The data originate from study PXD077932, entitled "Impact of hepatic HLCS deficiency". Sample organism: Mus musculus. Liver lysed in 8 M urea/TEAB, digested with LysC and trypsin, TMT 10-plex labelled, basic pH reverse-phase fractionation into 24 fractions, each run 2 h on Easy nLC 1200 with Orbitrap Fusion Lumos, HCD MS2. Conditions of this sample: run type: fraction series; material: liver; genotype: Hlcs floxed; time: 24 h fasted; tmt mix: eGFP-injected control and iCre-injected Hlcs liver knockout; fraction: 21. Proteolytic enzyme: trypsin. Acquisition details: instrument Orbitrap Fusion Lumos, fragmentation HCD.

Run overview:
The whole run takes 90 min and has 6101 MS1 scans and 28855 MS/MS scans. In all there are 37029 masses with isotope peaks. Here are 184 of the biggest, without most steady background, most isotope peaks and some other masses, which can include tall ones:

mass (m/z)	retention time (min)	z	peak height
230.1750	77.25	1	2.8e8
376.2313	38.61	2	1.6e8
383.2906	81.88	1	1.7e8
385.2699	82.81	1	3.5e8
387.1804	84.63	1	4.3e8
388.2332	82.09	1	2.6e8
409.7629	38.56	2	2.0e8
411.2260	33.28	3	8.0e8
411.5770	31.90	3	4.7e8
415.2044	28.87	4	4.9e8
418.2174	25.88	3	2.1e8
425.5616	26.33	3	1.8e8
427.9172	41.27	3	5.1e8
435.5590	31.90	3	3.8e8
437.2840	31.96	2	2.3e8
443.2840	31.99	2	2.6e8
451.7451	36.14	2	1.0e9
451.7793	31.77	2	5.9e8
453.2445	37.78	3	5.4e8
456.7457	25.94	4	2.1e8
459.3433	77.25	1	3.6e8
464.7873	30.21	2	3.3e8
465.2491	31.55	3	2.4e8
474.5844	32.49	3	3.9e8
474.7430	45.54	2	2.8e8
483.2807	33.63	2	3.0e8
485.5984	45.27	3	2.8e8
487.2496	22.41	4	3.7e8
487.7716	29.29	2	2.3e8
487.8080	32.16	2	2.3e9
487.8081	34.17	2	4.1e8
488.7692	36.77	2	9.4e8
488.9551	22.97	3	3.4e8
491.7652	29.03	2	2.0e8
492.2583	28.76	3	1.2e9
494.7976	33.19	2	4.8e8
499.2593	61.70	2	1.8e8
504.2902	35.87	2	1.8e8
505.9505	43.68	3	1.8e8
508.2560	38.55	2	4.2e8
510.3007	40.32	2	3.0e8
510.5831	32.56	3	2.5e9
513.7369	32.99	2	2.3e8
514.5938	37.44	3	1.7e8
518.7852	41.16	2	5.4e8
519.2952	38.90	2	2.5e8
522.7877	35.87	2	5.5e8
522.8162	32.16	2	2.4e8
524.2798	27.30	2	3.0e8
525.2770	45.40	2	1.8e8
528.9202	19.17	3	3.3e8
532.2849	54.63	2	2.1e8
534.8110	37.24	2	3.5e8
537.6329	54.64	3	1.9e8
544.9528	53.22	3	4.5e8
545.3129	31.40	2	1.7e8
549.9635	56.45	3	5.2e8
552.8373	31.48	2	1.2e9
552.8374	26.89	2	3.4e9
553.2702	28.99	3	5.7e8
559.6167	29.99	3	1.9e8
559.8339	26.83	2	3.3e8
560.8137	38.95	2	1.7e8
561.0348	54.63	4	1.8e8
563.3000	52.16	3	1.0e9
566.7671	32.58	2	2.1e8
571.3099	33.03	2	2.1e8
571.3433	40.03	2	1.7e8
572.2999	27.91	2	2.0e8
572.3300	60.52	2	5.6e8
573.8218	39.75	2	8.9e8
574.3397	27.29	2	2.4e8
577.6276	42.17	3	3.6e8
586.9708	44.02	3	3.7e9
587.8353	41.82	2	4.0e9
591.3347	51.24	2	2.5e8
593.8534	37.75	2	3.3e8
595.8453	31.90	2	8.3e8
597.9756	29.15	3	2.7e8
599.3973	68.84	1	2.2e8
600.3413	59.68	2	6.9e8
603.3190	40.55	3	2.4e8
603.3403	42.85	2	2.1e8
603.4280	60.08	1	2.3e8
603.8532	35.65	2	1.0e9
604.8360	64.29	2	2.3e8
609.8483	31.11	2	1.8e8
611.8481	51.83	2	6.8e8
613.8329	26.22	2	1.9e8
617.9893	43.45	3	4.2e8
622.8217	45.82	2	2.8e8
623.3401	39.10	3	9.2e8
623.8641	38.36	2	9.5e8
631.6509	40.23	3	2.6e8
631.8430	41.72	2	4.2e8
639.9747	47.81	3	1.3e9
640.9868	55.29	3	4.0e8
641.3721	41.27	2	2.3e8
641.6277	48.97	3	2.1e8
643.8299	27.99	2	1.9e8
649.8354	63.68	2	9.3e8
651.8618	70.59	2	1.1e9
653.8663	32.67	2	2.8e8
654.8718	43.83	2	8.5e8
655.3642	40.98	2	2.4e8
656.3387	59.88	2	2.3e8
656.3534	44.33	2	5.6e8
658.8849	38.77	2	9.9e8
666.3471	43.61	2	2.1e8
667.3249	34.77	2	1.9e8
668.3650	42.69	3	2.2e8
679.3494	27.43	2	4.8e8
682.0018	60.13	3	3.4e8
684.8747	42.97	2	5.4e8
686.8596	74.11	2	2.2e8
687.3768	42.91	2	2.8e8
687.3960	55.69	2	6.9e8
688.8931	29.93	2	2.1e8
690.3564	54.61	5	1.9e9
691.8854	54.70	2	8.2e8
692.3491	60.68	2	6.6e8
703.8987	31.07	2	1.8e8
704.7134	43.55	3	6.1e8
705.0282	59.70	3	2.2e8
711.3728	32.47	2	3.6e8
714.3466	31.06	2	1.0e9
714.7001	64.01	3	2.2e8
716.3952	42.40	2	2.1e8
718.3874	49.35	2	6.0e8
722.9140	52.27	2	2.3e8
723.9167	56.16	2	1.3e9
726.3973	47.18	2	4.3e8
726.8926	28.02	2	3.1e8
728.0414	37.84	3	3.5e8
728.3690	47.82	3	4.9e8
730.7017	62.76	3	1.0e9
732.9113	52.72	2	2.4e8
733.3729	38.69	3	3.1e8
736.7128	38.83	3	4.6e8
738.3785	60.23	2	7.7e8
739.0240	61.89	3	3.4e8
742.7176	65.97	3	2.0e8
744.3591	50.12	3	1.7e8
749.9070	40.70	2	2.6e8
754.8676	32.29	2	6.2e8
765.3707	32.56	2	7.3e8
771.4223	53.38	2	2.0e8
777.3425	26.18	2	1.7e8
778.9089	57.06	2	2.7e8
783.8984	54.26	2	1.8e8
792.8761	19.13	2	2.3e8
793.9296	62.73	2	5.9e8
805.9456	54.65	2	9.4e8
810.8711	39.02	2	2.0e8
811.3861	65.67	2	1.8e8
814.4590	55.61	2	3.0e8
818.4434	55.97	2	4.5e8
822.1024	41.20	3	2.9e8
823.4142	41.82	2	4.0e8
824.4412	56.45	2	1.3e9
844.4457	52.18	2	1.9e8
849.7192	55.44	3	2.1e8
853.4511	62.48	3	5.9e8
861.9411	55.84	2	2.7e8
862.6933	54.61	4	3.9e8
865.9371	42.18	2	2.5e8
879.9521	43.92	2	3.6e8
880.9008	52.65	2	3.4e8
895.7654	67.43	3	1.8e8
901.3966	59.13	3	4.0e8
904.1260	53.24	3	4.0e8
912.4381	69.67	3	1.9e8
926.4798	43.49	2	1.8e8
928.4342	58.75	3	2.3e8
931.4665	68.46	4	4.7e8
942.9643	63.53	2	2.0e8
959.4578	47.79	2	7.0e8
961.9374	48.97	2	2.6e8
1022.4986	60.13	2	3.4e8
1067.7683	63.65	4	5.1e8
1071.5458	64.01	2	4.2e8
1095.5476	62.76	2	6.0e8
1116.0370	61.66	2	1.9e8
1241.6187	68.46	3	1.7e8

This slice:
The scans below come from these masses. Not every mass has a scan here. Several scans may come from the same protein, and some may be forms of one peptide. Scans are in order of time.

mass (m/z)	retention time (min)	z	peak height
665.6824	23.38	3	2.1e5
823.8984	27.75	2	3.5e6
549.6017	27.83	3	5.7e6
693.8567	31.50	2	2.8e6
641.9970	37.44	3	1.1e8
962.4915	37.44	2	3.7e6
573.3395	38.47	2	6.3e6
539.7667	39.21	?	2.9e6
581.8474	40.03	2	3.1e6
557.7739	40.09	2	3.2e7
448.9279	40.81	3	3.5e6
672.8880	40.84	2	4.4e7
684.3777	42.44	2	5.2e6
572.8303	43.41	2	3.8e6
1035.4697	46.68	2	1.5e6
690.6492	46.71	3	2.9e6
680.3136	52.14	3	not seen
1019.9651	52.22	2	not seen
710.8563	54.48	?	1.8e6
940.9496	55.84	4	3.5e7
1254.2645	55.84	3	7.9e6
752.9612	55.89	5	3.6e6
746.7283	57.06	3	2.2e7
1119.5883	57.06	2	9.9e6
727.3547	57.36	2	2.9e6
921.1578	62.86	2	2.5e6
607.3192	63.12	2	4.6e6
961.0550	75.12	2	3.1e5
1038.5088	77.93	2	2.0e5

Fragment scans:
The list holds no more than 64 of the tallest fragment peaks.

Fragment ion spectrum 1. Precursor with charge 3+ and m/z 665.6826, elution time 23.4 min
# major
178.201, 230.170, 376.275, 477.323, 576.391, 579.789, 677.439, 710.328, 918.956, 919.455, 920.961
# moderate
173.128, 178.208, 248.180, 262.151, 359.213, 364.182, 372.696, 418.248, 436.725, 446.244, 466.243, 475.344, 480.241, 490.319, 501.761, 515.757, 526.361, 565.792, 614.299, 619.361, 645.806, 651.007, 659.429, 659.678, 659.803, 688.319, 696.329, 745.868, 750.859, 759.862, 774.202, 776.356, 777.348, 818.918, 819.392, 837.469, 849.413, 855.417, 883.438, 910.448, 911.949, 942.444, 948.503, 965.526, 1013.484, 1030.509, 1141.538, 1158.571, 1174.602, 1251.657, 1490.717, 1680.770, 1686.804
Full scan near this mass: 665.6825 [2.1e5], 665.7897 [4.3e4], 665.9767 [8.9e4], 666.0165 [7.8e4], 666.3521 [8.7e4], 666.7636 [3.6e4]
ID: [TMT6plex]-ENRDQSAQC[Carbamidomethyl]TVTK[TMT6plex] 0.99
Protein: E3 ubiquitin-protein ligase HUWE1 (Huwe1, Q7TMY8)
Peak labels: 376.275 = y1, 477.323 = y2, 576.391 = y3, 677.439 = y4, 837.469 = y5, 965.526 = y6, 1251.657 = y9, 818.918 = y12^2, 359.213 = b1, 372.696 = b4^2, 436.725 = b5^2, 480.241 = b6^2, 1030.509 = b7, 515.757 = b7^2, 1158.571 = b8, 579.789 = b8^2, 659.803 = b9^2, 710.328 = b10^2, 759.862 = b11^2, 659.429 = y4-18, 948.503 = y6-17, 364.182 = b4-17^2, 855.417 = b5-17, 942.444 = b6-17, 1013.484 = b7-17, 1141.538 = b8-17, 750.859 = b11-18^2, 659.678 = precursor-18^3, 230.170 = intact tag

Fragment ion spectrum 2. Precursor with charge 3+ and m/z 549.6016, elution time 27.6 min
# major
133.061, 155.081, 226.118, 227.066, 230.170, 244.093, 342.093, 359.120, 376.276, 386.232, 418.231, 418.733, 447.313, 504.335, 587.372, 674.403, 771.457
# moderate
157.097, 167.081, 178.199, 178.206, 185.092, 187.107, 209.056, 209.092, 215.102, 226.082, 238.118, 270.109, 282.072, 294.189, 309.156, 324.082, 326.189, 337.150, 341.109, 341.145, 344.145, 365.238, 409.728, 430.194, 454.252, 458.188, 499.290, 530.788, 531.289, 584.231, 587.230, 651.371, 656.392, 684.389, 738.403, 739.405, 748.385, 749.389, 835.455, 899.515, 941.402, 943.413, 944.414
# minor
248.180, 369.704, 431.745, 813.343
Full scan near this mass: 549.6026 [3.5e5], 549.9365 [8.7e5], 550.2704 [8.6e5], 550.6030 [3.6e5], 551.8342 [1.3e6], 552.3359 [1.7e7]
ID: DQDVEPGAPSM[Oxidation]GAK[TMT6plex] 0.99
Protein: Bifunctional glutamate/proline--tRNA ligase (Eprs1, Q8CGC7)
Peak labels: 376.276 = y1, 447.313 = y2, 504.335 = y3, 651.371 = y4, 326.189 = y4^2, 738.403 = y5, 369.704 = y5^2, 835.455 = y6, 418.231 = y6^2, 530.788 = y9^2, 244.093 = b2, 359.120 = b3, 458.188 = b4, 587.230 = b5, 587.372 = y4-64, 294.189 = y4-64^2, 674.403 = y5-64, 771.457 = y6-64, 386.232 = y6-64^2, 899.515 = y8-64, 226.082 = b2-18, 227.066 = b2-17, 341.109 = b3-18, 342.093 = b3-17, 430.194 = a4, 155.081 = internal PG, 157.097 = internal PS-28, 167.081 = internal PS-18, 185.092 = internal PS, 187.107 = internal DV-28, 215.102 = internal DV, 226.118 = internal PGA, 344.145 = internal DVE, 230.170 = intact tag

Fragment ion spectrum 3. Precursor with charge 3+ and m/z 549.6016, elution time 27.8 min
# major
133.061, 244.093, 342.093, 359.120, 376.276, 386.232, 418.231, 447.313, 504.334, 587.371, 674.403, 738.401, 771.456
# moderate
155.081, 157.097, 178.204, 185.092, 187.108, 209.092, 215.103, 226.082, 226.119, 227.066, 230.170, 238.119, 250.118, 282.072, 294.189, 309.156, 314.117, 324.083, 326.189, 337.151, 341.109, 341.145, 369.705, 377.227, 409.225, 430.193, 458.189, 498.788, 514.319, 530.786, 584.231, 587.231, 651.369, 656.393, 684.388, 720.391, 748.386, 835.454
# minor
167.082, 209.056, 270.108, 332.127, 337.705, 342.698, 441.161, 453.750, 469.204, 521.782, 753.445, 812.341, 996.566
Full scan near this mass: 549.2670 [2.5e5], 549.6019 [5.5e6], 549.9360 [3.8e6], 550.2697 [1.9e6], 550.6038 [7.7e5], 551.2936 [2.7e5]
The same precursor as scan 2 and at about the same time. Recurring here: scan 2's y3, y4, y4^2, y5, y5^2, y6, y6^2 and y9^2.
ID: DQDVEPGAPSM[Oxidation]GAK[TMT6plex] 0.99
Protein: Bifunctional glutamate/proline--tRNA ligase (Eprs1, Q8CGC7)
Peak labels: 376.276 = y1, 447.313 = y2, 504.334 = y3, 651.369 = y4, 326.189 = y4^2, 738.401 = y5, 369.705 = y5^2, 835.454 = y6, 418.231 = y6^2, 453.750 = y7^2, 530.786 = y9^2, 244.093 = b2, 359.120 = b3, 458.189 = b4, 587.231 = b5, 812.341 = b8, 587.371 = y4-64, 294.189 = y4-64^2, 674.403 = y5-64, 720.391 = y5-18, 337.705 = y5-64^2, 771.456 = y6-64, 386.232 = y6-64^2, 409.225 = y6-18^2, 996.566 = y9-64, 498.788 = y9-64^2, 521.782 = y9-18^2, 226.082 = b2-18, 227.066 = b2-17, 341.109 = b3-18, 342.093 = b3-17, 441.161 = b4-17, 430.193 = a4, 155.081 = internal PG, 157.097 = internal PS-28, 167.082 = internal PS-18, 185.092 = internal PS, 187.108 = internal DV-28, 215.103 = internal DV, 226.119 = internal PGA, 314.117 = internal PSM[Oxidation]-18, 332.127 = internal PSM[Oxidation], 230.170 = intact tag

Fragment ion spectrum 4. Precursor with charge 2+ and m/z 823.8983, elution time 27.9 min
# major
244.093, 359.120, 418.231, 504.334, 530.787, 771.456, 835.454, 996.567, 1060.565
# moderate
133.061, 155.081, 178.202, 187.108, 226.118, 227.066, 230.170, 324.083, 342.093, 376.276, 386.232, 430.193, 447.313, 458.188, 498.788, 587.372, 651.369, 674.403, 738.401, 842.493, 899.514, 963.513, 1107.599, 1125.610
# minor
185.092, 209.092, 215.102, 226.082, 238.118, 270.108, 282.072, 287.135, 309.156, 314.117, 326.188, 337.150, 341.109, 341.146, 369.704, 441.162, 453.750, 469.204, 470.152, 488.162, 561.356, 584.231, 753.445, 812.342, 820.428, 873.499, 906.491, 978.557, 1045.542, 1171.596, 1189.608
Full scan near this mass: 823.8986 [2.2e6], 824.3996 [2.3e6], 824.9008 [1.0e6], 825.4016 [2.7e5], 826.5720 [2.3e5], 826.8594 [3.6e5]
The same neutral mass as scan 2, at another charge and at about the same time. The peaks in common include scan 2's b4, y1, y2, y3, y4, y5, y6 and y9^2.
ID: DQDVEPGAPSM[Oxidation]GAK[TMT6plex] 0.99
Protein: Bifunctional glutamate/proline--tRNA ligase (Eprs1, Q8CGC7)
Peak labels: 376.276 = y1, 447.313 = y2, 504.334 = y3, 651.369 = y4, 738.401 = y5, 835.454 = y6, 906.491 = y7, 453.750 = y7^2, 963.513 = y8, 1060.565 = y9, 530.787 = y9^2, 1189.608 = y10, 244.093 = b2, 359.120 = b3, 458.188 = b4, 812.342 = b8, 587.372 = y4-64, 674.403 = y5-64, 771.456 = y6-64, 842.493 = y7-64, 899.514 = y8-64, 996.567 = y9-64, 498.788 = y9-64^2, 1125.610 = y10-64, 1171.596 = y10-18, 226.082 = b2-18, 227.066 = b2-17, 341.109 = b3-18, 342.093 = b3-17, 441.162 = b4-17, 430.193 = a4, 155.081 = internal PG, 185.092 = internal PS, 187.108 = internal DV-28, 215.102 = internal DV, 226.118 = internal PGA, 230.170 = intact tag

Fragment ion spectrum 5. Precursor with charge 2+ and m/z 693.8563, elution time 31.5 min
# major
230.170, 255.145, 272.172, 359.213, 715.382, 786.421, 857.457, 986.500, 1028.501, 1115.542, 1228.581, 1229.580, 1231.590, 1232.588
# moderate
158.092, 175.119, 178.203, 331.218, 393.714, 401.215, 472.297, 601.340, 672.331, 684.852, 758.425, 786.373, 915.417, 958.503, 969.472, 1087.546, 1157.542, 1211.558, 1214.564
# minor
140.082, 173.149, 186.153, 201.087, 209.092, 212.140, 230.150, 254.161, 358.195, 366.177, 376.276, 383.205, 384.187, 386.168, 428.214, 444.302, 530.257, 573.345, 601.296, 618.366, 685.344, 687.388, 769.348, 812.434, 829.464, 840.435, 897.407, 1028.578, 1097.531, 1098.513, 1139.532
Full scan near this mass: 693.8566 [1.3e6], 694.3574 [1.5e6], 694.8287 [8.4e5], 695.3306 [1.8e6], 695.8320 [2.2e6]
ID: [TMT6plex]-EIENAAEEPR 0.99
Protein: Ubiquitin carboxyl-terminal hydrolase 47 (Usp47, Q8BY87) (or a close relative)
Peak labels: 175.119 = y1, 272.172 = y2, 401.215 = y3, 530.257 = y4, 601.296 = y5, 672.331 = y6, 786.373 = y7, 915.417 = y8, 1028.501 = y9, 359.213 = b1, 472.297 = b2, 601.340 = b3, 715.382 = b4, 786.421 = b5, 857.457 = b6, 986.500 = b7, 1115.542 = b8, 158.092 = y1-17, 254.161 = y2-18, 255.145 = y2-17, 383.205 = y3-18, 384.187 = y3-17, 769.348 = y7-17, 897.407 = y8-18, 840.435 = b6-17, 969.472 = b7-17, 1097.531 = b8-18, 1098.513 = b8-17, 331.218 = a1, 444.302 = a2, 573.345 = a3, 687.388 = a4, 758.425 = a5, 829.464 = a6, 958.503 = a7, 1087.546 = a8, 684.852 = precursor-18^2, 685.344 = precursor-17^2, 201.087 = internal AE, 386.168 = internal ENAA, 428.214 = internal IENA, 230.170 = intact tag

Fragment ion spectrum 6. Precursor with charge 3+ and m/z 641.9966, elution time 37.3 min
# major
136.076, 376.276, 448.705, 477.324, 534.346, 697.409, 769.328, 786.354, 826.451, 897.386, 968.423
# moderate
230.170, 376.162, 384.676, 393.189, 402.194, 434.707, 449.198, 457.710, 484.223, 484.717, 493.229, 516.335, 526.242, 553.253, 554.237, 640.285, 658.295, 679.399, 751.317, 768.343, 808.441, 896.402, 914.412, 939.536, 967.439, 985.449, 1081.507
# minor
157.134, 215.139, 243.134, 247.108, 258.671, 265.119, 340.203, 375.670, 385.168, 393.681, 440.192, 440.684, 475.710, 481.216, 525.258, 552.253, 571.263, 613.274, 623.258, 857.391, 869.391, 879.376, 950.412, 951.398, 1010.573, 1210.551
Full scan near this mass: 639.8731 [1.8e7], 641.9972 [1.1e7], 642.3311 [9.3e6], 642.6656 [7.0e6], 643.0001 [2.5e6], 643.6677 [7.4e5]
ID: QGTFHSQQALEYGTK[TMT6plex] 0.99
Protein: Succinate--CoA ligase [ADP/GDP-forming] subunit alpha, mitochondrial (Suclg1, Q9WUM5)
Peak labels: 376.276 = y1, 477.324 = y2, 534.346 = y3, 697.409 = y4, 826.451 = y5, 939.536 = y6, 1010.573 = y7, 571.263 = b5, 658.295 = b6, 786.354 = b7, 393.681 = b7^2, 914.412 = b8, 457.710 = b8^2, 985.449 = b9, 493.229 = b9^2, 516.335 = y3-18, 258.671 = y3-18^2, 679.399 = y4-18, 340.203 = y4-18^2, 808.441 = y5-18, 553.253 = b5-18, 554.237 = b5-17, 640.285 = b6-18, 768.343 = b7-18, 769.328 = b7-17, 384.676 = b7-18^2, 385.168 = b7-17^2, 896.402 = b8-18, 897.386 = b8-17, 448.705 = b8-18^2, 449.198 = b8-17^2, 967.439 = b9-18, 968.423 = b9-17, 484.223 = b9-18^2, 484.717 = b9-17^2, 1081.507 = b10-17, 1210.551 = b11-17, 215.139 = internal LE-28, 243.134 = internal LE, 481.216 = internal HSQQ, 136.076 = Y immonium, 230.170 = intact tag

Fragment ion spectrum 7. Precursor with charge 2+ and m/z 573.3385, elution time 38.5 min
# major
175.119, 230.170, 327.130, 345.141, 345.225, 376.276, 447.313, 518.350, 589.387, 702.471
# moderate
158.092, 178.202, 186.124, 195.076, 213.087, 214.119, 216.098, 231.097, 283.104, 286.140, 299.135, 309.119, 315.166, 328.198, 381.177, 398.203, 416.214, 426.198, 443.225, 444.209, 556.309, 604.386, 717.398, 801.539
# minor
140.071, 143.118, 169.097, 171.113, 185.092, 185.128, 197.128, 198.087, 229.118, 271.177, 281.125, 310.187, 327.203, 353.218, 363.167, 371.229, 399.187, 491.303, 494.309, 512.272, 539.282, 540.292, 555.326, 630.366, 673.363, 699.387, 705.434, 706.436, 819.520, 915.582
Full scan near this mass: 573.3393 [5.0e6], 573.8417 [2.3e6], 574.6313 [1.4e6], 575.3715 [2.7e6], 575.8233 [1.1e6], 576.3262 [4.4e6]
ID: ETNVLAAAK[TMT6plex] 0.99
Protein: STE20-like serine/threonine-protein kinase (Slk, O54988)
Peak labels: 376.276 = y1, 447.313 = y2, 518.350 = y3, 589.387 = y4, 702.471 = y5, 801.539 = y6, 915.582 = y7, 231.097 = b2, 345.141 = b3, 444.209 = b4, 213.087 = b2-18, 327.130 = b3-18, 426.198 = b4-18, 539.282 = b5-18, 416.214 = a4, 185.128 = internal LA, 186.124 = internal NV-28, 198.087 = internal TN-18, 214.119 = internal NV, 216.098 = internal TN, 315.166 = internal TNV, 327.203 = internal NVL, 230.170 = intact tag

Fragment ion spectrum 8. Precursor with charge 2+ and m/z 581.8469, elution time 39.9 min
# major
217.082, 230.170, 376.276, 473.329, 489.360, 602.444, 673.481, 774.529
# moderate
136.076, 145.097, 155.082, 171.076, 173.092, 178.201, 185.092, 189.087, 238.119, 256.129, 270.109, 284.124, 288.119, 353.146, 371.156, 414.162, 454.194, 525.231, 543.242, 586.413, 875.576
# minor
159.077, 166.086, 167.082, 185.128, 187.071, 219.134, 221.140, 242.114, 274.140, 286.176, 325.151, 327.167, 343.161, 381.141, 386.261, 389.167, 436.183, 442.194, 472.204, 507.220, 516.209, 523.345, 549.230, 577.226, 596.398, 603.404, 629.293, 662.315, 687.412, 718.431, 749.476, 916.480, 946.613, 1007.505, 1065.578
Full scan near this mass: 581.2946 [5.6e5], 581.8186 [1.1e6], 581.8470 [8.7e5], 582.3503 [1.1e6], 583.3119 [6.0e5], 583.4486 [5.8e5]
ID: TDATTAIIK[TMT6plex] 0.99
Protein: E3 ubiquitin-protein ligase HUWE1 (Huwe1, Q7TMY8)
Peak labels: 376.276 = y1, 489.360 = y2, 602.444 = y3, 673.481 = y4, 774.529 = y5, 875.576 = y6, 946.613 = y7, 217.082 = b2, 288.119 = b3, 389.167 = b4, 270.109 = b3-18, 371.156 = b4-18, 472.204 = b5-18, 543.242 = b6-18, 189.087 = a2, 145.097 = internal AT-28, 155.082 = internal AT-18, 159.077 = internal DA-28, 173.092 = internal AT, 185.128 = internal AI, 187.071 = internal DA, 256.129 = internal ATT-18, 274.140 = internal ATT, 286.176 = internal TAI, 230.170 = intact tag

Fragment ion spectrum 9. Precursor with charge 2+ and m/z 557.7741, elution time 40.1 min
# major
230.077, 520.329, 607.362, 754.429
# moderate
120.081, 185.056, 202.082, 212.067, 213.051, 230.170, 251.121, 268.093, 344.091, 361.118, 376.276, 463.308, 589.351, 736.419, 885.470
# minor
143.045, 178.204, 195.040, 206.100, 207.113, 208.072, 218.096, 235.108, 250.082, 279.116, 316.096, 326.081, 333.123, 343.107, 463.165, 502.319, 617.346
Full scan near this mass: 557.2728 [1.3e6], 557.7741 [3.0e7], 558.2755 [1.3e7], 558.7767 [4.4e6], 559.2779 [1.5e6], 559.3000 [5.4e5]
ID: DNMFSGSK[TMT6plex] 0.99
Protein: Glucose-6-phosphate isomerase (Gpi, P06745)
Peak labels: 376.276 = y1, 463.308 = y2, 520.329 = y3, 607.362 = y4, 754.429 = y5, 885.470 = y6, 230.077 = b2, 361.118 = b3, 502.319 = y3-18, 589.351 = y4-18, 736.419 = y5-18, 212.067 = b2-18, 213.051 = b2-17, 343.107 = b3-18, 344.091 = b3-17, 202.082 = a2, 333.123 = a3, 207.113 = internal FS-28, 235.108 = internal FS, 251.121 = internal MF-28, 279.116 = internal MF, 120.081 = F immonium, 230.170 = intact tag

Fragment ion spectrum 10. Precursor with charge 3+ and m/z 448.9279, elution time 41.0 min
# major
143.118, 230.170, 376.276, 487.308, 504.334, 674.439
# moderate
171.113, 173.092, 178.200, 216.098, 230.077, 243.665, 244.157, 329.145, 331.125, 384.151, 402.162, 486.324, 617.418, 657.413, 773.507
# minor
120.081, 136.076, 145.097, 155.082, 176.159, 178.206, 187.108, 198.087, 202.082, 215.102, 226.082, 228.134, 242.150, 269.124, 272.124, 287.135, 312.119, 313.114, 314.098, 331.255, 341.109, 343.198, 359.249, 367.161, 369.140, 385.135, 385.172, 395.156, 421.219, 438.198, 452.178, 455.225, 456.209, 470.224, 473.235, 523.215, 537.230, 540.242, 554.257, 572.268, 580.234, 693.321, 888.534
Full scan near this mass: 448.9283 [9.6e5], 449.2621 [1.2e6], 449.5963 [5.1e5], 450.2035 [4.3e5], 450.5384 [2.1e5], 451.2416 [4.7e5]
ID: GIATNDVGIQK[TMT6plex] 0.99
Protein: Electron transfer flavoprotein-ubiquinone oxidoreductase, mitochondrial (Etfdh, Q921G7)
Peak labels: 376.276 = y1, 504.334 = y2, 617.418 = y3, 674.439 = y4, 773.507 = y5, 888.534 = y6, 171.113 = b2, 242.150 = b3, 343.198 = b4, 572.268 = b6, 359.249 = y1-17, 486.324 = y2-18, 487.308 = y2-17, 244.157 = y2-17^2, 657.413 = y4-17, 554.257 = b6-18, 143.118 = a2, 145.097 = internal AT-28, 155.082 = internal AT-18, 173.092 = internal AT, 187.108 = internal DV-28, 198.087 = internal TN-18, 202.082 = internal ND-28, 215.102 = internal DV, 216.098 = internal TN, 230.077 = internal ND, 269.124 = internal ATN-18, 272.124 = internal DVG, 287.135 = internal ATN, 313.114 = internal TND-18, 329.145 = internal NDV, 331.125 = internal TND, 402.162 = internal ATND, 230.170 = intact tag

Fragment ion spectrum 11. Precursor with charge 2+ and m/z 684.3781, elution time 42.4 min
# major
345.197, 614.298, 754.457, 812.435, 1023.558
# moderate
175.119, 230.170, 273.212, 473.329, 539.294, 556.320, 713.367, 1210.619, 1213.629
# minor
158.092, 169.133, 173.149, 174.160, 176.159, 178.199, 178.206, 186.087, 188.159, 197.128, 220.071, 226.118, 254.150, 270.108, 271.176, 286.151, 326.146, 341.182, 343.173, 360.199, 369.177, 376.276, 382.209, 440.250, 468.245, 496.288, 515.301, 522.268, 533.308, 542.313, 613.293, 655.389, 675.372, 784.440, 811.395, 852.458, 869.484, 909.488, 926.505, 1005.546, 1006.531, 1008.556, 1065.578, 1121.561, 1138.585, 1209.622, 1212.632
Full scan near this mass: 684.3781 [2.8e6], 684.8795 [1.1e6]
ID: [TMT6plex]-DPGDVVPVGQR 0.99
Protein: Integral membrane protein 2B (Itm2b, O89051)
Peak labels: 175.119 = y1, 360.199 = y3, 556.320 = y5, 655.389 = y6, 754.457 = y7, 869.484 = y8, 926.505 = y9, 1023.558 = y10, 345.197 = b1, 614.298 = b4, 713.367 = b5, 812.435 = b6, 909.488 = b7, 1008.556 = b8, 1065.578 = b9, 158.092 = y1-17, 286.151 = y2-17, 343.173 = y3-17, 539.294 = y5-17, 852.458 = y8-17, 1005.546 = y10-18, 1006.531 = y10-17, 784.440 = a6, 675.372 = precursor-18^2, 169.133 = internal VP-28, 186.087 = internal GQ, 197.128 = internal VP, 254.150 = internal PVG, 270.108 = internal PGD, 369.177 = internal PGDV, 382.209 = internal PVGQ, 468.245 = internal PGDVV, 230.170 = intact tag

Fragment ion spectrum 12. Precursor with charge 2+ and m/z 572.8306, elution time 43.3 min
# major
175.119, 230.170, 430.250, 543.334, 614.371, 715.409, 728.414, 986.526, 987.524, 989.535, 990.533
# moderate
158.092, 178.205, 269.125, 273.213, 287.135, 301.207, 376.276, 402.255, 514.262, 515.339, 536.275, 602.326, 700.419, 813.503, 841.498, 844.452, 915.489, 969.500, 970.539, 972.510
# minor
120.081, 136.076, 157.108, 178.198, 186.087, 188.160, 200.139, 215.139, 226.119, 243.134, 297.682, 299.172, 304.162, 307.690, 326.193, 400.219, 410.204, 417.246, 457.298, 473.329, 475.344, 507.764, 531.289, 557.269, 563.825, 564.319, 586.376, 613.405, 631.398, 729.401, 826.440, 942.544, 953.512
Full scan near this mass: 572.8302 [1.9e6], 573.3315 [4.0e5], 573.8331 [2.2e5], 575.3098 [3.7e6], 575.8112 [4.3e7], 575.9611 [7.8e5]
ID: [TMT6plex]-AELANIER 0.99
Protein: STE20-like serine/threonine-protein kinase (Slk, O54988)
Peak labels: 175.119 = y1, 304.162 = y2, 417.246 = y3, 531.289 = y4, 602.326 = y5, 715.409 = y6, 844.452 = y7, 301.207 = b1, 430.250 = b2, 543.334 = b3, 614.371 = b4, 728.414 = b5, 841.498 = b6, 970.539 = b7, 157.108 = y1-18, 158.092 = y1-17, 287.135 = y2-17, 400.219 = y3-17, 514.262 = y4-17, 826.440 = y7-18, 953.512 = b7-17, 273.213 = a1, 402.255 = a2, 515.339 = a3, 586.376 = a4, 700.419 = a5, 813.503 = a6, 942.544 = a7, 563.825 = precursor-18^2, 564.319 = precursor-17^2, 186.087 = internal AN, 215.139 = internal EL-28, 243.134 = internal EL, 299.172 = internal LAN, 230.170 = intact tag

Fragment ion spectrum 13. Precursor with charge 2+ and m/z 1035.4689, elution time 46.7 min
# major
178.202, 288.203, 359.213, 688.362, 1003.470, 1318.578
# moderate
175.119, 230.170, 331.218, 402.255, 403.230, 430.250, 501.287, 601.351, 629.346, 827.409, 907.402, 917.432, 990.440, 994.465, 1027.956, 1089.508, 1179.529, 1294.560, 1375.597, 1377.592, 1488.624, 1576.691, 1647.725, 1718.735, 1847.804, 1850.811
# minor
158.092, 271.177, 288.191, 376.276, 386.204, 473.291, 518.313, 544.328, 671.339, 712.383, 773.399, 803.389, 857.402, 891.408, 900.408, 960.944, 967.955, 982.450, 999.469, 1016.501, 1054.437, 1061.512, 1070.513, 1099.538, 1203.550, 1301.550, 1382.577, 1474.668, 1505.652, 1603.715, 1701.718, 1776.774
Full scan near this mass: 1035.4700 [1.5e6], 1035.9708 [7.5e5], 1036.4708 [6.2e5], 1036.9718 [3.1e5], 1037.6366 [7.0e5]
ID: [TMT6plex]-EAAQM[Oxidation]DM[Dioxidation]VNDGVEDLR 0.90
Protein: Glutathione S-transferase P 1 (Gstp1, P19157)
Peak labels: 175.119 = y1, 288.203 = y2, 403.230 = y3, 688.362 = y6, 803.389 = y7, 917.432 = y8, 1016.501 = y9, 1179.529 = y10, 1294.560 = y11, 359.213 = b1, 430.250 = b2, 501.287 = b3, 629.346 = b4, 891.408 = b6, 1054.437 = b7, 1382.577 = b10, 158.092 = y1-17, 271.177 = y2-17, 386.204 = y3-17, 671.339 = y6-17, 900.408 = y8-17, 999.469 = y9-17, 1377.592 = y12-64, 1505.652 = y13-64, 1576.691 = y14-64, 1647.725 = y15-64, 712.383 = b5-64, 827.409 = b6-64, 990.440 = b7-64, 1089.508 = b8-64, 1203.550 = b9-64, 1318.578 = b10-64, 1375.597 = b11-64, 1474.668 = b12-64, 1603.715 = b13-64, 1718.735 = b14-64, 331.218 = a1, 402.255 = a2, 473.291 = a3, 601.351 = a4, 1003.470 = precursor-64^2, 230.170 = intact tag

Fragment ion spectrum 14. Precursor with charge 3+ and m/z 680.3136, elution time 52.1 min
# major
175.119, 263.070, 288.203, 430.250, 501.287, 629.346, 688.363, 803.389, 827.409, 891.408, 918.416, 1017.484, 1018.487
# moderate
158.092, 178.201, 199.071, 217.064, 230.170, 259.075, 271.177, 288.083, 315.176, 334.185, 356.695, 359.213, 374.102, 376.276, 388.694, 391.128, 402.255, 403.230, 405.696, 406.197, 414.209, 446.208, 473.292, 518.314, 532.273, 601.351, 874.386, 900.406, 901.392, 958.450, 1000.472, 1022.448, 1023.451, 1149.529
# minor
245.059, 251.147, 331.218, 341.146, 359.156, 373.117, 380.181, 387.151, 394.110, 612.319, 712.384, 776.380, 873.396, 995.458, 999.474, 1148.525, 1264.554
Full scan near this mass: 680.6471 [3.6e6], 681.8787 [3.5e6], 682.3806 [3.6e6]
Relative to scan 13, this peptide measures about 31.00 Da lighter. Recurring here: scan 13's b3, b4, b6, y1, y2, y3, y6 and y7. Moved by the same mass: that scan's y10 to 1148.525.
ID: [TMT6plex]-EAAQM[Oxidation]DMVN[Deamidated]DGVEDLR 0.99
Protein: Glutathione S-transferase P 1 (Gstp1, P19157)
Peak labels: 175.119 = y1, 288.203 = y2, 403.230 = y3, 532.273 = y4, 688.363 = y6, 803.389 = y7, 918.416 = y8, 1017.484 = y9, 1148.525 = y10, 359.213 = b1, 430.250 = b2, 501.287 = b3, 629.346 = b4, 776.380 = b5, 891.408 = b6, 1022.448 = b7, 158.092 = y1-17, 271.177 = y2-17, 900.406 = y8-18, 901.392 = y8-17, 999.474 = y9-18, 612.319 = b4-17, 712.384 = b5-64, 827.409 = b6-64, 873.396 = b6-18, 874.386 = b6-17, 958.450 = b7-64, 331.218 = a1, 402.255 = a2, 473.292 = a3, 601.351 = a4, 263.070 = internal M[Oxidation]D, 288.083 = internal N[Deamidated]DG, 387.151 = internal VN[Deamidated]DG, 391.128 = internal QM[Oxidation]D, 394.110 = internal M[Oxidation]DM, 230.170 = intact tag, 1018.487 = y9 iso1, 1023.451 = b7 iso1, 1149.529 = y10 iso1

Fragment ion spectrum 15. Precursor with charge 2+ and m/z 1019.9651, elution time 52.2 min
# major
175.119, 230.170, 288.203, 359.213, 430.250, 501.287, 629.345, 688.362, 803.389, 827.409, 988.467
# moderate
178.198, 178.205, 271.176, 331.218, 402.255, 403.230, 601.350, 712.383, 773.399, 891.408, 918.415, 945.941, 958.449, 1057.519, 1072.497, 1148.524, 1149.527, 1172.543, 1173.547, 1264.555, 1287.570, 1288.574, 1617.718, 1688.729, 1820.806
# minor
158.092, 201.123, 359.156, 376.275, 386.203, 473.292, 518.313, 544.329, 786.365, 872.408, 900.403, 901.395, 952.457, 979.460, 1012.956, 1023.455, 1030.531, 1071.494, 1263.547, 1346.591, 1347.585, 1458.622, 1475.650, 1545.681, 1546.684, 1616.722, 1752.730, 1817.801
Same neutral mass as scan 14, at another charge and at about the same time. The peaks in common include that scan's b6, y1, y2, y3, y6, y7, y8 and y10.
ID: [TMT6plex]-EAAQM[Oxidation]DMVN[Deamidated]DGVEDLR 0.99
Protein: Glutathione S-transferase P 1 (Gstp1, P19157)
Peak labels: 175.119 = y1, 288.203 = y2, 403.230 = y3, 688.362 = y6, 803.389 = y7, 918.415 = y8, 1148.524 = y10, 1263.547 = y11, 359.213 = b1, 430.250 = b2, 501.287 = b3, 629.345 = b4, 891.408 = b6, 158.092 = y1-17, 271.176 = y2-17, 386.203 = y3-17, 786.365 = y7-17, 900.403 = y8-18, 901.395 = y8-17, 1346.591 = y12-64, 1545.681 = y14-64, 1616.722 = y15-64, 712.383 = b5-64, 827.409 = b6-64, 958.449 = b7-64, 1057.519 = b8-64, 1172.543 = b9-64, 1287.570 = b10-64, 331.218 = a1, 402.255 = a2, 473.292 = a3, 601.350 = a4, 230.170 = intact tag, 1149.527 = y10 iso1, 1546.684 = y14-64 iso1

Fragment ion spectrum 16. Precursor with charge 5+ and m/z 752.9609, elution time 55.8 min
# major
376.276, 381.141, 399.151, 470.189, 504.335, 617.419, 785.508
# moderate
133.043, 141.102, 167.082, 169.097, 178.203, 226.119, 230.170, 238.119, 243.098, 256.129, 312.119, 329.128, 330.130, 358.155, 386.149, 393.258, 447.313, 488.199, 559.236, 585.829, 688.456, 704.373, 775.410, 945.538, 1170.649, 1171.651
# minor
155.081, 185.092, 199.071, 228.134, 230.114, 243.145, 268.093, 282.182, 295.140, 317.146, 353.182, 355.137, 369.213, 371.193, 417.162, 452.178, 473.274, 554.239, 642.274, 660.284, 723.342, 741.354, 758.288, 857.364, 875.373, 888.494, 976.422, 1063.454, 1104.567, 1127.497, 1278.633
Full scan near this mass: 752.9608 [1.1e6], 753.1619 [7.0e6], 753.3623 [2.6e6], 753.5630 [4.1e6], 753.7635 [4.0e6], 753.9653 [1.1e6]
ID: [Acetyl]-AESSAATQSPSVSSSSSGAEPSALGGGGGSPGAC[Carbamidomethyl]PALGAK[TMT6plex] 0.90
Protein: Reticulon-3 (Rtn3, Q9ES97)
Peak labels: 376.276 = y1, 447.313 = y2, 504.335 = y3, 617.419 = y4, 688.456 = y5, 785.508 = y6, 393.258 = y6^2, 945.538 = y7, 473.274 = y7^2, 1170.649 = y10, 585.829 = y10^2, 243.098 = b2, 330.130 = b3, 417.162 = b4, 488.199 = b5, 559.236 = b6, 660.284 = b7, 875.373 = b9, 312.119 = b3-18, 399.151 = b4-18, 470.189 = b5-18, 642.274 = b7-18, 857.364 = b9-18, 141.102 = internal PA-28, 155.081 = internal PG, 167.082 = internal SP-18, 169.097 = internal PA, 185.092 = internal SP, 226.119 = internal PGA, 228.134 = internal LGG, 230.114 = internal TQ, 238.119 = internal PSA-18, 256.129 = internal PSA, 282.182 = internal PAL, 317.146 = internal TQS, 329.128 = internal AC[Carbamidomethyl]P, 369.213 = internal PSAL, 371.193 = internal SPSV, 386.149 = internal PGAC[Carbamidomethyl], 554.239 = internal PGAC[Carbamidomethyl]PA, 133.043 = C(cam) immonium, 230.170 = intact tag, 1171.651 = y10 iso1

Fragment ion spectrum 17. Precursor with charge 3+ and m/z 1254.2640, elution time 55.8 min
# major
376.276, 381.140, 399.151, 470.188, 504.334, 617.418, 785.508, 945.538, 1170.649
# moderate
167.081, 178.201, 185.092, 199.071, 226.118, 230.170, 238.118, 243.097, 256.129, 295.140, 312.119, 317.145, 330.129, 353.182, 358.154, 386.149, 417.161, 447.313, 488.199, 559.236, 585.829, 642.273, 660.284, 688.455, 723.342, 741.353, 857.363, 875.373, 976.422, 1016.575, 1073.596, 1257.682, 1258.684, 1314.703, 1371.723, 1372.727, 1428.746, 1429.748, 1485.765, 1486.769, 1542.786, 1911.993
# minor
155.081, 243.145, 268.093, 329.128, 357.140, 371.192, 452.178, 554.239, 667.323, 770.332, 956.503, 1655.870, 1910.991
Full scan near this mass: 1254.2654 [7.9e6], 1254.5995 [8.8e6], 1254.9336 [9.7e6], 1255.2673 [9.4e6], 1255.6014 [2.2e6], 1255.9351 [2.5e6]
Same neutral mass as scan 16, in a different charge state and at about the same time. Shared peaks include scan 16's y2, y3, y4, y5, y6, y7, y10 and y10^2.
ID: [Acetyl]-AESSAATQSPSVSSSSSGAEPSALGGGGGSPGAC[Carbamidomethyl]PALGAK[TMT6plex] 0.99
Protein: Reticulon-3 (Rtn3, Q9ES97)
Peak labels: 376.276 = y1, 447.313 = y2, 504.334 = y3, 617.418 = y4, 688.455 = y5, 785.508 = y6, 945.538 = y7, 1016.575 = y8, 1073.596 = y9, 1170.649 = y10, 585.829 = y10^2, 1257.682 = y11, 1314.703 = y12, 1371.723 = y13, 1428.746 = y14, 1485.765 = y15, 1542.786 = y16, 1655.870 = y17, 1910.991 = y20, 243.097 = b2, 330.129 = b3, 417.161 = b4, 488.199 = b5, 559.236 = b6, 660.284 = b7, 875.373 = b9, 312.119 = b3-18, 399.151 = b4-18, 470.188 = b5-18, 642.273 = b7-18, 770.332 = b8-18, 857.363 = b9-18, 155.081 = internal PG, 167.081 = internal SP-18, 185.092 = internal SP, 226.118 = internal PGA, 238.118 = internal PSA-18, 256.129 = internal PSA, 317.145 = internal TQS, 329.128 = internal AC[Carbamidomethyl]P, 371.192 = internal SPSV, 386.149 = internal PGAC[Carbamidomethyl], 554.239 = internal PGAC[Carbamidomethyl]PA, 230.170 = intact tag, 1258.684 = y11 iso1, 1372.727 = y13 iso1, 1429.748 = y14 iso1, 1486.769 = y15 iso1, 1911.993 = y20 iso1

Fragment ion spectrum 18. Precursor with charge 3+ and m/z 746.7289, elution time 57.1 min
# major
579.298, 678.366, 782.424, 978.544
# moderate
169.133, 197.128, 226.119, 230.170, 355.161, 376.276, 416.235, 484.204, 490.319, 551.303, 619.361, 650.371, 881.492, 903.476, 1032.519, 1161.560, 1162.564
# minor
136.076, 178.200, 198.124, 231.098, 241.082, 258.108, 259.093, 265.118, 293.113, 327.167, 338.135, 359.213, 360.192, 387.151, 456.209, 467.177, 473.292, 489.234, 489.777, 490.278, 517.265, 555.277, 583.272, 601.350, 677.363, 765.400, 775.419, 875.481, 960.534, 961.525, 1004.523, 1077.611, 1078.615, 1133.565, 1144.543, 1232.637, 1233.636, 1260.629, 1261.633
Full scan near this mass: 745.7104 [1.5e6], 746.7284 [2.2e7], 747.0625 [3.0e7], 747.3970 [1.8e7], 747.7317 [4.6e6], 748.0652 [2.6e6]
ID: [TMT6plex]-EGYVPQEEVPVYENK[TMT6plex] 0.99
Protein: Partner of Y14 and mago (Pym1, Q8CHP5)
Peak labels: 376.276 = y1, 490.319 = y2, 619.361 = y3, 782.424 = y4, 881.492 = y5, 978.544 = y6, 489.777 = y6^2, 1077.611 = y7, 359.213 = b1, 416.235 = b2, 579.298 = b3, 678.366 = b4, 775.419 = b5, 903.476 = b6, 1032.519 = b7, 1161.560 = b8, 1260.629 = b9, 473.292 = y2-17, 601.350 = y3-18, 765.400 = y4-17, 960.534 = y6-18, 961.525 = y6-17, 1144.543 = b8-17, 551.303 = a3, 650.371 = a4, 875.481 = a6, 1004.523 = a7, 1133.565 = a8, 1232.637 = a9, 169.133 = internal VP-28, 197.128 = internal VP, 198.124 = internal PQ-28, 226.119 = internal PQ, 231.098 = internal EE-28, 241.082 = internal EE-18, 258.108 = internal QE, 259.093 = internal EE, 265.118 = internal YE-28, 293.113 = internal YE, 355.161 = internal PQE, 360.192 = internal YVP, 387.151 = internal QEE, 484.204 = internal PQEE, 489.234 = internal PVYE, 583.272 = internal PQEEV, 136.076 = Y immonium, 230.170 = intact tag, 490.278 = y6^2 iso1, 1078.615 = y7 iso1, 1162.564 = b8 iso1, 1233.636 = a9 iso1, 1261.633 = b9 iso1

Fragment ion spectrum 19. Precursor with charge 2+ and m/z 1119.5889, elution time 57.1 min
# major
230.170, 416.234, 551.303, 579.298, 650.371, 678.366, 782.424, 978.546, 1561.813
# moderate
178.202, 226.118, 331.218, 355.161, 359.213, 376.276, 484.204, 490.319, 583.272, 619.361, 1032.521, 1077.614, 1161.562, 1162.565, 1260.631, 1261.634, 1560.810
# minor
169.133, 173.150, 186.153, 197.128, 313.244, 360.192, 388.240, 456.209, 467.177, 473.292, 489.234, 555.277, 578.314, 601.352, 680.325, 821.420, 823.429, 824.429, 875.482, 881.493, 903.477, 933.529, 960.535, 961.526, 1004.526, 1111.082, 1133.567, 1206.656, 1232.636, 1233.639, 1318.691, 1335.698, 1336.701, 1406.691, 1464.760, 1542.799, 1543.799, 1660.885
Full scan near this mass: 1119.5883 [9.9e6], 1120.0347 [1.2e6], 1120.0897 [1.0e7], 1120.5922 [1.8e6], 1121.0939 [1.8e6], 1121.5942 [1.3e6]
Same neutral mass as scan 18, at another charge and at about the same time. The peaks in common include scan 18's b9, y1, y2, y3, y4, y5, y6 and y7.
ID: [TMT6plex]-EGYVPQEEVPVYENK[TMT6plex] 0.99
Protein: Partner of Y14 and mago (Pym1, Q8CHP5)
Peak labels: 376.276 = y1, 490.319 = y2, 619.361 = y3, 782.424 = y4, 881.493 = y5, 978.546 = y6, 1077.614 = y7, 1206.656 = y8, 1335.698 = y9, 1560.810 = y11, 359.213 = b1, 416.234 = b2, 579.298 = b3, 678.366 = b4, 903.477 = b6, 1032.521 = b7, 1161.562 = b8, 1260.631 = b9, 473.292 = y2-17, 601.352 = y3-18, 960.535 = y6-18, 961.526 = y6-17, 1542.799 = y11-18, 331.218 = a1, 388.240 = a2, 551.303 = a3, 650.371 = a4, 875.482 = a6, 1004.526 = a7, 1133.567 = a8, 1232.636 = a9, 1111.082 = precursor-17^2, 169.133 = internal VP-28, 197.128 = internal VP, 226.118 = internal PQ, 355.161 = internal PQE, 360.192 = internal YVP, 484.204 = internal PQEE, 489.234 = internal PVYE, 583.272 = internal PQEEV, 680.325 = internal PQEEVP, 230.170 = intact tag, 1162.565 = b8 iso1, 1233.639 = a9 iso1, 1261.634 = b9 iso1, 1336.701 = y9 iso1

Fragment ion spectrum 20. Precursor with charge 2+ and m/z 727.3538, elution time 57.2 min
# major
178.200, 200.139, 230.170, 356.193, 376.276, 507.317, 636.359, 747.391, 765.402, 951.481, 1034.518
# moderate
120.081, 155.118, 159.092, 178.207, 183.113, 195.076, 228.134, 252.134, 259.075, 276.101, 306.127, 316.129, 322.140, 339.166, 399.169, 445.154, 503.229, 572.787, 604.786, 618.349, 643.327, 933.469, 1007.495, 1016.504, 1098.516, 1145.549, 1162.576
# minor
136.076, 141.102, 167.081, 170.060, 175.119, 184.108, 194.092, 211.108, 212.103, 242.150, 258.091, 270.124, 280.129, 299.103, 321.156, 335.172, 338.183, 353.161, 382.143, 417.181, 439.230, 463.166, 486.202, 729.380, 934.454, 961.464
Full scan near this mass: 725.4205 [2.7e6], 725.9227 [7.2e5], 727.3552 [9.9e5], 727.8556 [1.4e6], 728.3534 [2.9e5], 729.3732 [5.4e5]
ID: NLQM[Oxidation]WEEMK[TMT6plex] 0.99
Protein: Bifunctional glutamate/proline--tRNA ligase (Eprs1, Q8CGC7)
Peak labels: 376.276 = y1, 507.317 = y2, 636.359 = y3, 765.402 = y4, 951.481 = y5, 1098.516 = y6, 228.134 = b2, 356.193 = b3, 503.229 = b4, 618.349 = y3-18, 747.391 = y4-18, 933.469 = y5-18, 934.454 = y5-17, 1034.518 = y6-64, 1162.576 = y7-64, 604.786 = y7-18^2, 211.108 = b2-17, 338.183 = b3-18, 339.166 = b3-17, 439.230 = b4-64, 486.202 = b4-17, 200.139 = a2, 242.150 = internal LQ, 276.101 = internal QM[Oxidation], 316.129 = internal WE, 445.154 = internal M[Oxidation]WE-18, 463.166 = internal M[Oxidation]WE, 159.092 = W immonium, 230.170 = intact tag

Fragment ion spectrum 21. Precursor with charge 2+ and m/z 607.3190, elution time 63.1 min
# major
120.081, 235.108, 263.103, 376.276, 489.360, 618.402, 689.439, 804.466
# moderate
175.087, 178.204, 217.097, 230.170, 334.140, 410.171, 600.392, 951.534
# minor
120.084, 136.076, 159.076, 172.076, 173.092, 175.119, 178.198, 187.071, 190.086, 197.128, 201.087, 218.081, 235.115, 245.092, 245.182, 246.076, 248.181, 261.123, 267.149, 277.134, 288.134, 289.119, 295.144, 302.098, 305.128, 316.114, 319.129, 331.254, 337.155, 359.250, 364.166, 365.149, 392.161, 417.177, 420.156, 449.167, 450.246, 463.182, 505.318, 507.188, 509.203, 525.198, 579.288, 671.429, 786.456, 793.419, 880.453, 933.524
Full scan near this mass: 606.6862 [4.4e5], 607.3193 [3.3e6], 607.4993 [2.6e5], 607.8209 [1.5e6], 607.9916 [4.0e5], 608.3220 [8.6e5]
ID: DFFDAEIK[TMT6plex] 0.99
Protein: Bifunctional glutamate/proline--tRNA ligase (Eprs1, Q8CGC7)
Peak labels: 376.276 = y1, 489.360 = y2, 618.402 = y3, 689.439 = y4, 804.466 = y5, 951.534 = y6, 263.103 = b2, 410.171 = b3, 525.198 = b4, 359.250 = y1-17, 600.392 = y3-18, 671.429 = y4-18, 786.456 = y5-18, 933.524 = y6-18, 245.092 = b2-18, 392.161 = b3-18, 507.188 = b4-18, 235.108 = a2, 159.076 = internal DA-28, 173.092 = internal AE-28, 187.071 = internal DA, 201.087 = internal AE, 267.149 = internal FF-28, 295.144 = internal FF, 316.114 = internal DAE, 334.140 = internal FDA, 463.182 = internal FDAE, 120.081 = F immonium, 230.170 = intact tag

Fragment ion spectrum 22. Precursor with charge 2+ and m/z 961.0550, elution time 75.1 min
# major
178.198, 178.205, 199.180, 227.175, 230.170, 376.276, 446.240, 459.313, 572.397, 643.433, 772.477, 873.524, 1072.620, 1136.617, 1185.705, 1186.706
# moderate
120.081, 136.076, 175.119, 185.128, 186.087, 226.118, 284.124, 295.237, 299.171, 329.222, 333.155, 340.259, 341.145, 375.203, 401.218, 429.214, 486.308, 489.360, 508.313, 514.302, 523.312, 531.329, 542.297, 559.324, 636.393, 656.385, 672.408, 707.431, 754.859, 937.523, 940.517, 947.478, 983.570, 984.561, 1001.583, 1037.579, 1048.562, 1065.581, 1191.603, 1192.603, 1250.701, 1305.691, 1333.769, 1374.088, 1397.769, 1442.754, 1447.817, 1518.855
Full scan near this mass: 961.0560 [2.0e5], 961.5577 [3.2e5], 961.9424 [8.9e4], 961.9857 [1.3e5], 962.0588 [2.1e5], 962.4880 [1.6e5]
ID: ILLANFLAQTEALM[Oxidation]K[TMT6plex] 0.99
Protein: Glucose-6-phosphate isomerase (Gpi, P06745)
Peak labels: 376.276 = y1, 523.312 = y2, 636.393 = y3, 707.431 = y4, 937.523 = y6, 1065.581 = y7, 1136.617 = y8, 227.175 = b2, 340.259 = b3, 672.408 = b6, 459.313 = y2-64, 572.397 = y3-64, 643.433 = y4-64, 772.477 = y5-64, 873.524 = y6-64, 1001.583 = y7-64, 1048.562 = y7-17, 1072.620 = y8-64, 1185.705 = y9-64, 508.313 = b5-17, 199.180 = a2, 299.171 = internal LAN, 333.155 = internal ANF, 375.203 = internal NFL, 446.240 = internal LANF, 120.081 = F immonium, 230.170 = intact tag, 1186.706 = y9-64 iso1

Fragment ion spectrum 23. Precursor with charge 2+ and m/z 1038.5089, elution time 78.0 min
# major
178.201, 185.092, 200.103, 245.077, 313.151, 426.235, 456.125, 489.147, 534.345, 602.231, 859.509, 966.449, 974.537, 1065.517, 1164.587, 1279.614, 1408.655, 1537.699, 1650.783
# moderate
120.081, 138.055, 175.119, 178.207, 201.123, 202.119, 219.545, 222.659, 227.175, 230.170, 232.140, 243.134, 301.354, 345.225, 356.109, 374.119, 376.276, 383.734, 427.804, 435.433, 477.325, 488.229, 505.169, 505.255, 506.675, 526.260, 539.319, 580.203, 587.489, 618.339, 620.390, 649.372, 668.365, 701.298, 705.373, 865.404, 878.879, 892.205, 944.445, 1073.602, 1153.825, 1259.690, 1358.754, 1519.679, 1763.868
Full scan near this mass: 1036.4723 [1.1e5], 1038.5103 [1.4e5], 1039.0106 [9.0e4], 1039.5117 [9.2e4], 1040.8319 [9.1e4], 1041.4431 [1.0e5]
ID: [Acetyl]-AAQLLEEDVVTC[Carbamidomethyl]SIC[Carbamidomethyl]LGR 0.99
Protein: E3 ubiquitin-protein ligase TRIM65 (Trim65, Q8BFW4)
Peak labels: 175.119 = y1, 232.140 = y2, 345.225 = y3, 505.255 = y4, 618.339 = y5, 705.373 = y6, 865.404 = y7, 966.449 = y8, 1065.517 = y9, 1164.587 = y10, 1279.614 = y11, 1408.655 = y12, 1537.699 = y13, 1650.783 = y14, 1763.868 = y15, 185.092 = b2, 313.151 = b3, 426.235 = b4, 539.319 = b5, 668.365 = b6, 488.229 = y4-17, 1519.679 = y13-18, 200.103 = internal AQ, 201.123 = internal VT, 227.175 = internal LL, 243.134 = internal LE, 245.077 = internal ED, 356.109 = internal EED-18, 374.119 = internal EED

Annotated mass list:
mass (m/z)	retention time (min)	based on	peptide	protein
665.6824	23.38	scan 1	[TMT6plex]-ENRDQSAQC[Carbamidomethyl]TVTK[TMT6plex]	Huwe1
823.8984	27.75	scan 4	DQDVEPGAPSM[Oxidation]GAK[TMT6plex]	Eprs1
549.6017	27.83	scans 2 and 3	DQDVEPGAPSM[Oxidation]GAK[TMT6plex]	Eprs1
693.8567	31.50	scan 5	[TMT6plex]-EIENAAEEPR	Usp47 (or a close relative)
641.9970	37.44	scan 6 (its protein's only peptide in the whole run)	QGTFHSQQALEYGTK[TMT6plex]	Suclg1 (rests on one peptide)
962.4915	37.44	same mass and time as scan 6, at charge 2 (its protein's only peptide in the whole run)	QGTFHSQQALEYGTK[TMT6plex]	Suclg1 (rests on one peptide)
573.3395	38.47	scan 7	ETNVLAAAK[TMT6plex]	Slk
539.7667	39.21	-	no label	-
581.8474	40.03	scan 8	TDATTAIIK[TMT6plex]	Huwe1
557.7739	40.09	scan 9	DNMFSGSK[TMT6plex]	Gpi
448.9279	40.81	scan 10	GIATNDVGIQK[TMT6plex]	Etfdh
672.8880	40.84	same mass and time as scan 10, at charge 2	GIATNDVGIQK[TMT6plex]	Etfdh
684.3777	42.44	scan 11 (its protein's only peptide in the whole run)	[TMT6plex]-DPGDVVPVGQR	Itm2b (rests on one peptide)
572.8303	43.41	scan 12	[TMT6plex]-AELANIER	Slk
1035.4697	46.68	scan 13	[TMT6plex]-EAAQM[Oxidation]DM[Dioxidation]VNDGVEDLR	Gstp1
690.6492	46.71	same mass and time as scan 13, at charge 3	[TMT6plex]-EAAQM[Oxidation]DM[Dioxidation]VNDGVEDLR	Gstp1
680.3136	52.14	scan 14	[TMT6plex]-EAAQM[Oxidation]DMVN[Deamidated]DGVEDLR	Gstp1
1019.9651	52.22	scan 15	[TMT6plex]-EAAQM[Oxidation]DMVN[Deamidated]DGVEDLR	Gstp1
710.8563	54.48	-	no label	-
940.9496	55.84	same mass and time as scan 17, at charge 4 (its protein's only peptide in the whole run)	[Acetyl]-AESSAATQSPSVSSSSSGAEPSALGGGGGSPGAC[Carbamidomethyl]PALGAK[TMT6plex]	Rtn3 (rests on one peptide)
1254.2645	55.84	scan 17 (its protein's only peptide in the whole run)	[Acetyl]-AESSAATQSPSVSSSSSGAEPSALGGGGGSPGAC[Carbamidomethyl]PALGAK[TMT6plex]	Rtn3 (rests on one peptide)
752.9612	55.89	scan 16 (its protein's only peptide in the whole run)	[Acetyl]-AESSAATQSPSVSSSSSGAEPSALGGGGGSPGAC[Carbamidomethyl]PALGAK[TMT6plex]	Rtn3 (rests on one peptide)
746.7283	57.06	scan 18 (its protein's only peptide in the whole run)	[TMT6plex]-EGYVPQEEVPVYENK[TMT6plex]	Pym1 (rests on one peptide)
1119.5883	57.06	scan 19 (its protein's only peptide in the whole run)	[TMT6plex]-EGYVPQEEVPVYENK[TMT6plex]	Pym1 (rests on one peptide)
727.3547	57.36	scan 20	NLQM[Oxidation]WEEMK[TMT6plex]	Eprs1
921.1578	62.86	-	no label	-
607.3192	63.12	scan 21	DFFDAEIK[TMT6plex]	Eprs1
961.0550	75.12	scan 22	ILLANFLAQTEALM[Oxidation]K[TMT6plex]	Gpi
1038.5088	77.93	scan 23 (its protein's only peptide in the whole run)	[Acetyl]-AAQLLEEDVVTC[Carbamidomethyl]SIC[Carbamidomethyl]LGR	Trim65 (rests on one peptide)

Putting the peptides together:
- Scans 1 and 8: 2 peptides of E3 ubiquitin-protein ligase HUWE1 (Huwe1, Q7TMY8). These scans cover residues 675-683 and 2713-2725 of its 4377 residues.
- Scans 2, 3, 4, 20 and 21: 3 peptides of Bifunctional glutamate/proline--tRNA ligase (Eprs1, Q8CGC7). These scans cover residues 319-327, 1062-1069 and 1464-1477 of its 1512 residues.
- Scans 7 and 12: 2 peptides of STE20-like serine/threonine-protein kinase (Slk, O54988). These scans cover residues 55-63 and 982-989 of its 1233 residues.
- Scans 9 and 22: 2 peptides of Glucose-6-phosphate isomerase (Gpi, P06745). These scans cover residues 82-89 and 424-438 of its 558 residues.